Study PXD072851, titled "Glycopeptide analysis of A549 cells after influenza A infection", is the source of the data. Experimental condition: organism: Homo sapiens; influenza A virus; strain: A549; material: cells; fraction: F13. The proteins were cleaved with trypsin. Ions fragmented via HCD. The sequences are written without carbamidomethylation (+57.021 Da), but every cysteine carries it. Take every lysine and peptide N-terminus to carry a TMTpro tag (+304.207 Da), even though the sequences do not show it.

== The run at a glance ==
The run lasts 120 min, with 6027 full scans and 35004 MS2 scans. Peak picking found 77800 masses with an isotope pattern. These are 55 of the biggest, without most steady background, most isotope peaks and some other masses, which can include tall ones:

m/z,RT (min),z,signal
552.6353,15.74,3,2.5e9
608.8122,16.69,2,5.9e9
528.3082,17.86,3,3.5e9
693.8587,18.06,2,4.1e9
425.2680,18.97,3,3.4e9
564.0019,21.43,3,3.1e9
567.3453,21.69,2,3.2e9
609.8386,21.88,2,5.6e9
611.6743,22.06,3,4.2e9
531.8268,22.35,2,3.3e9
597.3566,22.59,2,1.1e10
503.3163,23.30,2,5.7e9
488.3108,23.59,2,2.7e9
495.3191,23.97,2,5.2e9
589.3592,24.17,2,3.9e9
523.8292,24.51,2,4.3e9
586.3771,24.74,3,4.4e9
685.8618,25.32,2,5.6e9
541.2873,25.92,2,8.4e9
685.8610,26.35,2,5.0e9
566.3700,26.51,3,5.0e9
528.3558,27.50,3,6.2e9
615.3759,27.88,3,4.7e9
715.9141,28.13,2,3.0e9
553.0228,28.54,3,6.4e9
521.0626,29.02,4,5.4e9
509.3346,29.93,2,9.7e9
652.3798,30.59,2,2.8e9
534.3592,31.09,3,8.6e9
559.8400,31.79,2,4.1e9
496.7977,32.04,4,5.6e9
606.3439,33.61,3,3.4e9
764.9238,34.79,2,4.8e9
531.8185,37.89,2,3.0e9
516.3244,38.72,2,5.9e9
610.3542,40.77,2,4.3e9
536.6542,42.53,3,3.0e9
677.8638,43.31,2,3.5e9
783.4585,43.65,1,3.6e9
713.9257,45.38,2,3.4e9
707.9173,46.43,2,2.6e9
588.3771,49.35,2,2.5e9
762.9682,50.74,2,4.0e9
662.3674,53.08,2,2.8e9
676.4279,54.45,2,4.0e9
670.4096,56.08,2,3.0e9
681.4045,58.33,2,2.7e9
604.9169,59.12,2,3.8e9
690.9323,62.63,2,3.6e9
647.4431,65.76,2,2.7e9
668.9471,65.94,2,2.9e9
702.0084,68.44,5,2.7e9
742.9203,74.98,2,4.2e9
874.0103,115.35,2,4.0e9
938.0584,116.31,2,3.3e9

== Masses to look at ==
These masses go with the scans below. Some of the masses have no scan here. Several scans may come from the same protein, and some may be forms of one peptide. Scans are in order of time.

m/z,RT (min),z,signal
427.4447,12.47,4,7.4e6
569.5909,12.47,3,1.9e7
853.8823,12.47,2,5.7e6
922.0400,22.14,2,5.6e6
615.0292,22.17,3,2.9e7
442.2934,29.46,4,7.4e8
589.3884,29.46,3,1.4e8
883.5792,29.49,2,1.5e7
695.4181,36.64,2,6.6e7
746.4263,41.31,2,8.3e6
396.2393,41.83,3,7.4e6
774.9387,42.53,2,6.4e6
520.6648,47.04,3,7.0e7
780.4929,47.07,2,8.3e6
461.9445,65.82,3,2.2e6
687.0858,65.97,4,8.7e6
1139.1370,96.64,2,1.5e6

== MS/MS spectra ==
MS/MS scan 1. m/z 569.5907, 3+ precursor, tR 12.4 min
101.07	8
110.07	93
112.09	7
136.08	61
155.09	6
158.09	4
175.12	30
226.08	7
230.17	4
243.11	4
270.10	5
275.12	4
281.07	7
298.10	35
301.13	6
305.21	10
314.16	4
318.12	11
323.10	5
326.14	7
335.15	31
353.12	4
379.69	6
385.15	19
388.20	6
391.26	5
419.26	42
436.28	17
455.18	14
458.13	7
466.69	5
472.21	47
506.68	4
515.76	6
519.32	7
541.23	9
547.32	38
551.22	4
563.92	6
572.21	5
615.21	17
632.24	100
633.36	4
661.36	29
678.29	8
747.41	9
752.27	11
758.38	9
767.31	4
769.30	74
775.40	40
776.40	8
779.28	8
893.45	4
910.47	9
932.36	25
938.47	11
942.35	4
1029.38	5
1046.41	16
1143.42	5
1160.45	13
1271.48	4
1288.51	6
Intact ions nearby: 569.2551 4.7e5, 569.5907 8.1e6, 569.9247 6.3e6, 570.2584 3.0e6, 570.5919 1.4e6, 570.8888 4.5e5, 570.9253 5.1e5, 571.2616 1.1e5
Peak identities: 101.07 [immonium Q] | 110.07 [immonium H] | 112.09 [immonium R-NH3] | 136.08 [immonium Y] | 158.09 [y1-NH3] | 175.12 [y1] | 243.11 [int. QN] | 270.10 [int. HC-CO] | 298.10 [int. HC] | 301.13 [int. YH] | 305.21 [whole tag] | 318.12 [y2-NH3] | 335.15 [y2] | 385.15 [y5^2] | 391.26 [a1] | 419.26 [b1] | 455.18 [y3-NH3] | 458.13 [int. CHC] | 466.69 [y6^2] | 472.21 [y3] | 519.32 [a2] | 547.32 [b2] | 563.92 [precursor-NH3^3] | 572.21 [y8-NH3^2] | 615.21 [y4-NH3] | 632.24 [y4] | 633.36 [a3] | 661.36 [b3] | 747.41 [a4] | 752.27 [y5-NH3] | 758.38 [b4-NH3] | 769.30 [y5] | 775.40 [b4] | 910.47 [a5] | 932.36 [y6] | 938.47 [b5] | 1029.38 [y7-NH3] | 1046.41 [y7] | 1143.42 [y8-NH3] | 1160.45 [y8] | 1271.48 [y9-NH3] | 1288.51 [y9]
Possible sequences:
1. NQNNYHCHCR (confident, 99%)
Protein: Sialidase-1 (NEU1, Q99519)

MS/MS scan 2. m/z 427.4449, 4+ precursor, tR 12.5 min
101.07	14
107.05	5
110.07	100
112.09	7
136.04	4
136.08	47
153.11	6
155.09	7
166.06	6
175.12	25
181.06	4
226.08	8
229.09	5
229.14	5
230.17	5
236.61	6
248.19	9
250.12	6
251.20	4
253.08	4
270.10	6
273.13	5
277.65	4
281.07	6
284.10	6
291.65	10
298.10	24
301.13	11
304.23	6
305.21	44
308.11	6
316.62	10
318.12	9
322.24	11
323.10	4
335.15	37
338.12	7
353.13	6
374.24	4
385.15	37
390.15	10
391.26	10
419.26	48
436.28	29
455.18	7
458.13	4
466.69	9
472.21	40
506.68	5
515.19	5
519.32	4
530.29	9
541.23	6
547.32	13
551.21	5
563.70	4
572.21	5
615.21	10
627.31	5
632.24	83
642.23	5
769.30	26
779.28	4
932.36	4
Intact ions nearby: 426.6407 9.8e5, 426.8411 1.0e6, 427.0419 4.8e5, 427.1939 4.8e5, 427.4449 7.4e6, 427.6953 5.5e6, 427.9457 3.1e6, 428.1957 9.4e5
Same neutral mass as scan 1, in a different charge state and at about the same time. Recurring here: that scan's y1, y2, y3, y4, y5, y5^2, y6 and y6^2.
Peak identities: 101.07 [immonium Q] | 110.07 [immonium H] | 112.09 [immonium R-NH3] | 136.08 [immonium Y] | 175.12 [y1] | 229.09 [int. NN] | 236.61 [y3^2] | 270.10 [int. HC-CO] | 273.13 [int. YH-CO] | 298.10 [int. HC] | 301.13 [int. YH] | 305.21 [whole tag] | 308.11 [y4-NH3^2] | 316.62 [y4^2] | 318.12 [y2-NH3] | 335.15 [y2] | 385.15 [y5^2] | 391.26 [a1] | 419.26 [b1] | 455.18 [y3-NH3] | 458.13 [int. CHC] | 466.69 [y6^2] | 472.21 [y3] | 515.19 [y7-NH3^2] | 519.32 [a2] | 530.29 [b2-NH3] | 547.32 [b2] | 572.21 [y8-NH3^2] | 615.21 [y4-NH3] | 632.24 [y4] | 769.30 [y5] | 932.36 [y6]
Possible sequences:
1. NQNNYHCHCR (confident, 99%)
Protein: Sialidase-1 (NEU1, Q99519)

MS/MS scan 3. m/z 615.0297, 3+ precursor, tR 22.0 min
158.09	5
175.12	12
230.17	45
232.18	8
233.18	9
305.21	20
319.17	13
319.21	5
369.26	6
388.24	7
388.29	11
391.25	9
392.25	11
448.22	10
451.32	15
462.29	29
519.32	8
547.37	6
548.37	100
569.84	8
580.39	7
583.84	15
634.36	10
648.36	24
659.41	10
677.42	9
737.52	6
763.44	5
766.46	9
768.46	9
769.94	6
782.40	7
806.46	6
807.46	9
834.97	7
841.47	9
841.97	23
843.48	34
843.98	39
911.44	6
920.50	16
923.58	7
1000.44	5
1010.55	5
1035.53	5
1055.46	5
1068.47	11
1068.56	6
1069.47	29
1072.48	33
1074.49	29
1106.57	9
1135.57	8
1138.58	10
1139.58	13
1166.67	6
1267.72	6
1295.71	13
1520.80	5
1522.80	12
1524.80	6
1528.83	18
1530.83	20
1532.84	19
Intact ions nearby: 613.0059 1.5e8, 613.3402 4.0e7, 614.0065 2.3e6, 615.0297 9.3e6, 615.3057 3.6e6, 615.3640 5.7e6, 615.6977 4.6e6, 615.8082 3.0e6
Peak identities: 305.21 [whole tag] | 369.26 [b1^2] | 451.32 [y1] | 462.29 [b3^2] | 519.32 [b4^2] | 548.37 [y2] | 583.84 [b5^2] | 648.36 [b6^2] | 659.41 [y3-H2O] | 677.42 [y3] | 737.52 [b1] | 806.46 [y4] | 920.50 [y5] | 923.58 [b3] | 1035.53 [y6] | 1106.57 [y7] | 1166.67 [b5] | 1267.72 [a6] | 1295.71 [b6]
Possible sequences:
1. KADNEEPK (confident, 99%)
Protein: Nuclear pore complex protein Nup153 (NUP153, P49790)
Apparently also in the isolation window: GFGSEEGSR, 2+, precursor 615.31. Ions: 175.12 [y1] | 319.17 [y3] | 448.22 [y4] | 782.40 [b5] | 911.44 [b6]

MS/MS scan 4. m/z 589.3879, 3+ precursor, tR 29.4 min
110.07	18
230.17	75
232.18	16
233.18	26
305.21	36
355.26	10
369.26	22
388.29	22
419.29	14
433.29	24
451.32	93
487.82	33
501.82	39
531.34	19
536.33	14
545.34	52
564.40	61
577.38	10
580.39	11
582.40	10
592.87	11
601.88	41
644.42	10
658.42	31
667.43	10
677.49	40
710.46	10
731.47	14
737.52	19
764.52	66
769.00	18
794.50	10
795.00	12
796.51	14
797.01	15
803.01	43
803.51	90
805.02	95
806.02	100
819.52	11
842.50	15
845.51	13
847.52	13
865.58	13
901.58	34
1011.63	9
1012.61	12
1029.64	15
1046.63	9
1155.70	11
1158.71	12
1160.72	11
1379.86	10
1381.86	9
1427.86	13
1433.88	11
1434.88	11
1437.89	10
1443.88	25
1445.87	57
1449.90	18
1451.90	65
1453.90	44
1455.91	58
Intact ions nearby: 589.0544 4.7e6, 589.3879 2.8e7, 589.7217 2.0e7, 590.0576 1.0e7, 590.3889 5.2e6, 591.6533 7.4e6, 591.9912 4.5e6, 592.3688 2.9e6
Peak identities: 110.07 [immonium H] | 305.21 [whole tag] | 369.26 [b1^2] | 433.29 [b2^2] | 451.32 [y1] | 501.82 [b3^2] | 536.33 [b4-H2O^2] | 545.34 [b4^2] | 564.40 [y2] | 592.87 [b5-H2O^2] | 601.88 [b5^2] | 658.42 [b6^2] | 677.49 [y3] | 737.52 [b1] | 764.52 [y4] | 865.58 [b2] | 901.58 [y5] | 1011.63 [y6-H2O] | 1012.61 [y6-NH3] | 1029.64 [y6]
Possible sequences:
1. KQHSLLK (confident, 99%)
Protein: Small ribosomal subunit protein uS19 (RPS15, P62841)

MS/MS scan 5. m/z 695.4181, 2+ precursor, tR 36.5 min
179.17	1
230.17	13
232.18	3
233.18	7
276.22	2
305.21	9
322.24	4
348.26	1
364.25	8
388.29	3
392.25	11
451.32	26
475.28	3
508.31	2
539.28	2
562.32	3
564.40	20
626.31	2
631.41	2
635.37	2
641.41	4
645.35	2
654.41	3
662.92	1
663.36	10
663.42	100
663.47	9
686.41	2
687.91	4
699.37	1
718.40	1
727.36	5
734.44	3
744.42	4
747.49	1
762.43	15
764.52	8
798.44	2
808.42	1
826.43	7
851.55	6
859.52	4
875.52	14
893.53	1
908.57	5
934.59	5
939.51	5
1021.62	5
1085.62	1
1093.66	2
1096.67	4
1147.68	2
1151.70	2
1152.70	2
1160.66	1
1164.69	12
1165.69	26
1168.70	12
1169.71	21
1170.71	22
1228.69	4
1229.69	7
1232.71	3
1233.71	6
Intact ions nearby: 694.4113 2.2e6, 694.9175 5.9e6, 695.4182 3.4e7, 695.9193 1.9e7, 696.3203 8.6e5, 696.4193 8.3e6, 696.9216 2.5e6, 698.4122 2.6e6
Peak identities: 305.21 [whole tag] | 364.25 [a1] | 392.25 [b1] | 451.32 [y1] | 475.28 [b2-CH4SO] | 539.28 [b2] | 562.32 [b3-CH4SO] | 564.40 [y2] | 626.31 [b3] | 663.36 [b4-CH4SO] | 663.42 [precursor-CH4SO^2] | 663.47 [y3] | 686.41 [precursor-H2O^2] | 699.37 [a4] | 727.36 [b4] | 747.49 [y4-NH3] | 762.43 [b5-CH4SO] | 764.52 [y4] | 798.44 [a5] | 808.42 [b5-H2O] | 826.43 [b5] | 851.55 [y5] | 875.52 [b6-CH4SO] | 934.59 [y6-CH4SO] | 939.51 [b6]
Possible sequences:
1. SM[Oxidation]STVLK (tentative, 50%)
2. SM[Oxidation]STVIK (tentative, 50%)
I/L variants: identical fragment masses.
Protein: Plasma membrane calcium-transporting ATPase 1 (ATP2B1, P20020) (or a close relative)

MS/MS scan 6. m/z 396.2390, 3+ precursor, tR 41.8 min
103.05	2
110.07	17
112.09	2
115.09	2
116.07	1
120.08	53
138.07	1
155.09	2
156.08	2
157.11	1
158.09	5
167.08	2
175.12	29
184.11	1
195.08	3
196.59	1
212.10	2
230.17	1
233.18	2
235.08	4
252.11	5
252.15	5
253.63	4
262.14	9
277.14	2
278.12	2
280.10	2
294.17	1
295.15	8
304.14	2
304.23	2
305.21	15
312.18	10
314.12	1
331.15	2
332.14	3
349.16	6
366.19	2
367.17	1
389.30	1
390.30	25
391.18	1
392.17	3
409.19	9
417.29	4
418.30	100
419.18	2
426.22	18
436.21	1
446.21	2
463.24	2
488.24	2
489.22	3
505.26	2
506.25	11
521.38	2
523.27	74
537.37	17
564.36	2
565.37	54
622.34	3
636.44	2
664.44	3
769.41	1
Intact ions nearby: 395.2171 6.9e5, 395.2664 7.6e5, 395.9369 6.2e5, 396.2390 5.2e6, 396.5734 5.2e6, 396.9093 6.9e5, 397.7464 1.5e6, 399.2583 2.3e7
Peak identities: 110.07 [immonium H] | 112.09 [immonium R-NH3] | 120.08 [immonium F] | 157.11 [y1-H2O] | 158.09 [y1-NH3] | 175.12 [y1] | 184.11 [int. PN-CO] | 212.10 [int. PN] | 252.11 [int. NH] | 253.63 [y4-NH3^2] | 262.14 [y4^2] | 294.17 [y2-H2O] | 295.15 [y2-NH3] | 305.21 [whole tag] | 312.18 [y2] | 349.16 [int. PNH] | 390.30 [a1] | 409.19 [y3-NH3] | 418.30 [b1] | 426.22 [y3] | 505.26 [y4-H2O] | 506.25 [y4-NH3] | 523.27 [y4] | 537.37 [a2] | 565.37 [b2] | 622.34 [y5] | 636.44 [a3] | 664.44 [b3] | 769.41 [y6]
Possible sequences:
1. LFVPNHR (confident, 99%)
Protein: Selenoprotein N (SELENON, Q9NZV5)

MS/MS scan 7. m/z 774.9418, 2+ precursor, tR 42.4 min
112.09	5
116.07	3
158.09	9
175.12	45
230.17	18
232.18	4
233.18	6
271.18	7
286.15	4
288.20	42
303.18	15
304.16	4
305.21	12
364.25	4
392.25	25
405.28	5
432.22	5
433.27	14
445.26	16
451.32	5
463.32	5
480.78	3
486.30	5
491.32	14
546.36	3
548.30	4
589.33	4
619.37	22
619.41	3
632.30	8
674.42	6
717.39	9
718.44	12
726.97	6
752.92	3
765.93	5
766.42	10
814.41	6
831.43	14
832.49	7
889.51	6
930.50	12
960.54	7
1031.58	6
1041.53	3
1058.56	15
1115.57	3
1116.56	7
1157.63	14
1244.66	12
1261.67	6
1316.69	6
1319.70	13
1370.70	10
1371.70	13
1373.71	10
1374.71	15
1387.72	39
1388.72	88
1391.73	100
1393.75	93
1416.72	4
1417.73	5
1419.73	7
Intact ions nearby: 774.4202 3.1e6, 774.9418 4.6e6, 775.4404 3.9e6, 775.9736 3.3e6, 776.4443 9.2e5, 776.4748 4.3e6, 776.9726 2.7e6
Peak identities: 112.09 [immonium R-NH3] | 158.09 [y1-NH3] | 175.12 [y1] | 271.18 [y2-NH3] | 288.20 [y2] | 305.21 [whole tag] | 364.25 [a1] | 392.25 [b1] | 463.32 [a2] | 491.32 [b2] | 589.33 [y5] | 619.37 [b3] | 717.39 [y7] | 718.44 [b4] | 765.93 [precursor-H2O^2] | 766.42 [precursor-NH3^2] | 814.41 [y8-NH3] | 831.43 [y8] | 832.49 [b5] | 889.51 [b6] | 930.50 [y9] | 960.54 [b7] | 1031.58 [b8] | 1041.53 [y10-NH3] | 1058.56 [y10] | 1157.63 [y11] | 1261.67 [b10]
Possible sequences:
1. SVQVNGAATELR (confident, 99%)
Protein: La-related protein 4B (LARP4B, Q92615)
Apparently also in the isolation window: QLQLEAEEQR, 2+, precursor 774.42. Ions: 303.18 [y2] | 432.22 [y3] | 546.36 [b2] | 632.30 [y5] | 674.42 [b3] | 1115.57 [y9]

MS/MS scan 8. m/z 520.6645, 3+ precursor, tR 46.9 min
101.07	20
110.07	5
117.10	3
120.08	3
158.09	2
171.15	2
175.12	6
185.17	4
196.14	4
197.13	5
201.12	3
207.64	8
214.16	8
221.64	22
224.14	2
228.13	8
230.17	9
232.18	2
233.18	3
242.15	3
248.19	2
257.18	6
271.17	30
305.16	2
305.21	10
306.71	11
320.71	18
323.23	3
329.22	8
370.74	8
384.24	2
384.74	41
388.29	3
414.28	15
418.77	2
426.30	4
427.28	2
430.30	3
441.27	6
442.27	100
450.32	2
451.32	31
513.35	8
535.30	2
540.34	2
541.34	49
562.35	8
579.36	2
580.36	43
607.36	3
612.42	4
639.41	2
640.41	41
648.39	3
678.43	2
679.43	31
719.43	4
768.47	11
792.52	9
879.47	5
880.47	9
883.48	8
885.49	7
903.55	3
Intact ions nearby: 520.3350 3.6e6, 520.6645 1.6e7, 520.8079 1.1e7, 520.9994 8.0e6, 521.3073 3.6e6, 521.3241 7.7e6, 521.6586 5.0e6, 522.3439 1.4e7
Peak identities: 101.07 [immonium Q] | 110.07 [immonium H] | 214.16 [int. QI-CO] | 221.64 [b1^2] | 228.13 [int. VQ] | 242.15 [int. QI] | 271.17 [b2^2] | 305.21 [whole tag] | 320.71 [b3^2] | 384.74 [b4^2] | 414.28 [a1] | 442.27 [b1] | 451.32 [y1] | 513.35 [a2] | 541.34 [b2] | 562.35 [y2-H2O] | 580.36 [y2] | 612.42 [a3] | 640.41 [b3] | 679.43 [y3] | 768.47 [b4] | 792.52 [y4] | 903.55 [y5-NH3]
Possible sequences:
1. HVVQIVEK (confident, 99%)
Protein: SR-related and CTD-associated factor 4 (SCAF4, O95104)

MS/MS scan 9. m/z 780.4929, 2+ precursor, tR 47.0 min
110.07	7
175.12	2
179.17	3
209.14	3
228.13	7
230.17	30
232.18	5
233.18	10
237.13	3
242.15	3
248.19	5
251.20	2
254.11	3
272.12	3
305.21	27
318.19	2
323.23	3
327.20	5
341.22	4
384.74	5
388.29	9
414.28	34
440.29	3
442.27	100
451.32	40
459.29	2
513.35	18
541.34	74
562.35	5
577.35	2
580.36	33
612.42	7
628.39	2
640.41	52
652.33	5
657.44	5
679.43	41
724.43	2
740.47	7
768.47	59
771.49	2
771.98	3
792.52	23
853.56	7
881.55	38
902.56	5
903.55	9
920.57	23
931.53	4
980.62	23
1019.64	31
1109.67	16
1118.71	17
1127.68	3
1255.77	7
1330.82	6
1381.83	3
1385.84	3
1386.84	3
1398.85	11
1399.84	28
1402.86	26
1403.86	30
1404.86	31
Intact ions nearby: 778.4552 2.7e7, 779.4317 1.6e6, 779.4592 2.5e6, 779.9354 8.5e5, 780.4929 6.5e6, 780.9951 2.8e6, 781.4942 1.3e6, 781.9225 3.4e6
The same neutral mass as scan 8, in a different charge state and at about the same time. The peaks in common include that scan's b2, b3, b4, b4^2, y1, y2, y3 and y4.
Peak identities: 110.07 [immonium H] | 228.13 [int. VQ] | 242.15 [int. QI] | 305.21 [whole tag] | 327.20 [int. VVQ] | 341.22 [int. VQI] | 384.74 [b4^2] | 414.28 [a1] | 440.29 [int. VVQI] | 442.27 [b1] | 451.32 [y1] | 513.35 [a2] | 541.34 [b2] | 562.35 [y2-H2O] | 580.36 [y2] | 612.42 [a3] | 640.41 [b3] | 679.43 [y3] | 740.47 [a4] | 768.47 [b4] | 771.49 [precursor-H2O^2] | 771.98 [precursor-NH3^2] | 792.52 [y4] | 853.56 [a5] | 881.55 [b5] | 902.56 [y5-H2O] | 903.55 [y5-NH3] | 920.57 [y5] | 980.62 [b6] | 1019.64 [y6] | 1109.67 [b7] | 1118.71 [y7]
Possible sequences:
1. HVVQIVEK (confident, 99%)
Protein: SR-related and CTD-associated factor 4 (SCAF4, O95104)

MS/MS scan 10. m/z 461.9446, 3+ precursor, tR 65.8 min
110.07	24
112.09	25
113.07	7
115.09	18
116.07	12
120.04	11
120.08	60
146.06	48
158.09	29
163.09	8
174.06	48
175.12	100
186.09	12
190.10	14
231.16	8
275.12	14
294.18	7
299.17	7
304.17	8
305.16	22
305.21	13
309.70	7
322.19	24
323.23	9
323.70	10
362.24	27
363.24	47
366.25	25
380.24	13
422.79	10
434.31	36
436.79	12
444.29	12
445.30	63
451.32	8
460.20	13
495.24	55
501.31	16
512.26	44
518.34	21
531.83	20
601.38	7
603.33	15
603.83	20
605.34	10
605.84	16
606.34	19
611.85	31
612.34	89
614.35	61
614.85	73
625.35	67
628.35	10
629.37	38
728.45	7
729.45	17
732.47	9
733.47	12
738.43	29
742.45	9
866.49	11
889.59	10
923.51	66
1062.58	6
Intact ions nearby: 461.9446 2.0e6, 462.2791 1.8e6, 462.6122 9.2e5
Peak identities: 112.09 [immonium R-NH3] | 120.08 [immonium F] | 158.09 [y1-NH3] | 175.12 [y1] | 186.09 [int. GQ] | 231.16 [b1^2] | 299.17 [int. GQI] | 304.17 [int. LW[Trp->Kynurenin]] | 305.16 [y2-NH3] | 305.21 [whole tag] | 322.19 [y2] | 323.70 [b3^2] | 380.24 [b4^2] | 436.79 [b5^2] | 495.24 [y3-NH3] | 501.31 [b2-NH3] | 512.26 [y3] | 518.34 [b2] | 531.83 [b6^2] | 625.35 [y4] | 629.37 [b3-NH3] | 738.43 [y5] | 742.45 [b4-NH3] | 866.49 [y6] | 923.51 [y7]
Possible sequences:
1. RGQILW[Trp->Kynurenin]FR (fairly confident, 90%)
Protein: Plasma membrane calcium-transporting ATPase 1 (ATP2B1, P20020) (or a close relative)

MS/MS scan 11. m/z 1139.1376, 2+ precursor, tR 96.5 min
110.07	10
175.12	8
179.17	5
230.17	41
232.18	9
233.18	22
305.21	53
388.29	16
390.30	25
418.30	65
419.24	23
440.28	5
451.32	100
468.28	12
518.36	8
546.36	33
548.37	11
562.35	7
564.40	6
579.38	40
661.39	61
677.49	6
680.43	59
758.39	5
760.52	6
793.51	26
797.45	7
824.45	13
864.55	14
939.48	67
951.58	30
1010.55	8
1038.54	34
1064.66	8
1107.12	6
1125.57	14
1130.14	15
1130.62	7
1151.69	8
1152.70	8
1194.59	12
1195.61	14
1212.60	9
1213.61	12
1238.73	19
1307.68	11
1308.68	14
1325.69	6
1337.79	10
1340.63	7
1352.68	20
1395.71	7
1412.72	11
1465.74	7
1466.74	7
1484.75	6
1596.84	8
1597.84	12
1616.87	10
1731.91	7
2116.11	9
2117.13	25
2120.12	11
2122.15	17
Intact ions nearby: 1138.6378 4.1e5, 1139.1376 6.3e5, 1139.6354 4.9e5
Peak identities: 305.21 [whole tag] | 390.30 [a1] | 418.30 [b1] | 451.32 [y1] | 518.36 [a2] | 546.36 [b2] | 562.35 [y2-NH3] | 579.38 [y2] | 661.39 [b3] | 680.43 [y3] | 793.51 [y4] | 824.45 [b4] | 864.55 [y5] | 939.48 [b5] | 951.58 [y6] | 1010.55 [a6] | 1038.54 [b6] | 1064.66 [y7] | 1125.57 [b7] | 1151.69 [y8] | 1152.70 [y8+i] | 1194.59 [b8-H2O] | 1195.61 [b8-H2O+i] | 1212.60 [b8] | 1213.61 [b8+i] | 1238.73 [y9] | 1307.68 [b9-H2O] | 1308.68 [b9-H2O+i] | 1325.69 [b9] | 1337.79 [y10] | 1395.71 [b10-NH3] | 1412.72 [b10] | 1466.74 [b11-NH3] | 1596.84 [b12] | 1597.84 [b12+i]
Possible sequences:
1. LQDYDVSSISALTQK isolated at M+1 (confident, 99%)
Protein: Meiosis regulator and mRNA stability factor 1 (MARF1, Q9Y4F3)

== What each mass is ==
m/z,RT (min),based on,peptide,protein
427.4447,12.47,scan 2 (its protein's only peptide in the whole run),NQNNYHCHCR,NEU1 (rests on one peptide)
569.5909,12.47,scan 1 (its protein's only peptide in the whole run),NQNNYHCHCR,NEU1 (rests on one peptide)
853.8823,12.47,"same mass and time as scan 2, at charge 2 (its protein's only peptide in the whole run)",NQNNYHCHCR,NEU1 (rests on one peptide)
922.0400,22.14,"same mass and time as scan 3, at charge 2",KADNEEPK,NUP153
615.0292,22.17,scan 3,KADNEEPK,NUP153
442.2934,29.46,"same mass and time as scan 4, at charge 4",KQHSLLK,RPS15
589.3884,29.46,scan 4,KQHSLLK,RPS15
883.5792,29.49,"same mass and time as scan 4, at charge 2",KQHSLLK,RPS15
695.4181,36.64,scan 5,SM[Oxidation]STVLK (I or L uncertain),ATP2B1 (or a close relative)
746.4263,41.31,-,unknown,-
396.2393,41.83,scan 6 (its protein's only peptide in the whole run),LFVPNHR,SELENON (rests on one peptide)
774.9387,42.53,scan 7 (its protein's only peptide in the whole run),SVQVNGAATELR,LARP4B (rests on one peptide)
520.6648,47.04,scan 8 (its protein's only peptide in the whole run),HVVQIVEK,SCAF4 (rests on one peptide)
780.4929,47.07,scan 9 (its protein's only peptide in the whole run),HVVQIVEK,SCAF4 (rests on one peptide)
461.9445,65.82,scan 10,RGQILW[Trp->Kynurenin]FR,ATP2B1 (or a close relative)
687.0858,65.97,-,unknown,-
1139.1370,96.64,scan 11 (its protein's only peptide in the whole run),LQDYDVSSISALTQK isolated at M+1,MARF1 (rests on one peptide)

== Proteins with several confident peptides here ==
- Scans 5 and 10: 2 peptides of Plasma membrane calcium-transporting ATPase 1 (ATP2B1, P20020). These scans cover residues 584-590 and 1102-1109 of its 1220 residues. Each could also come from a close relative.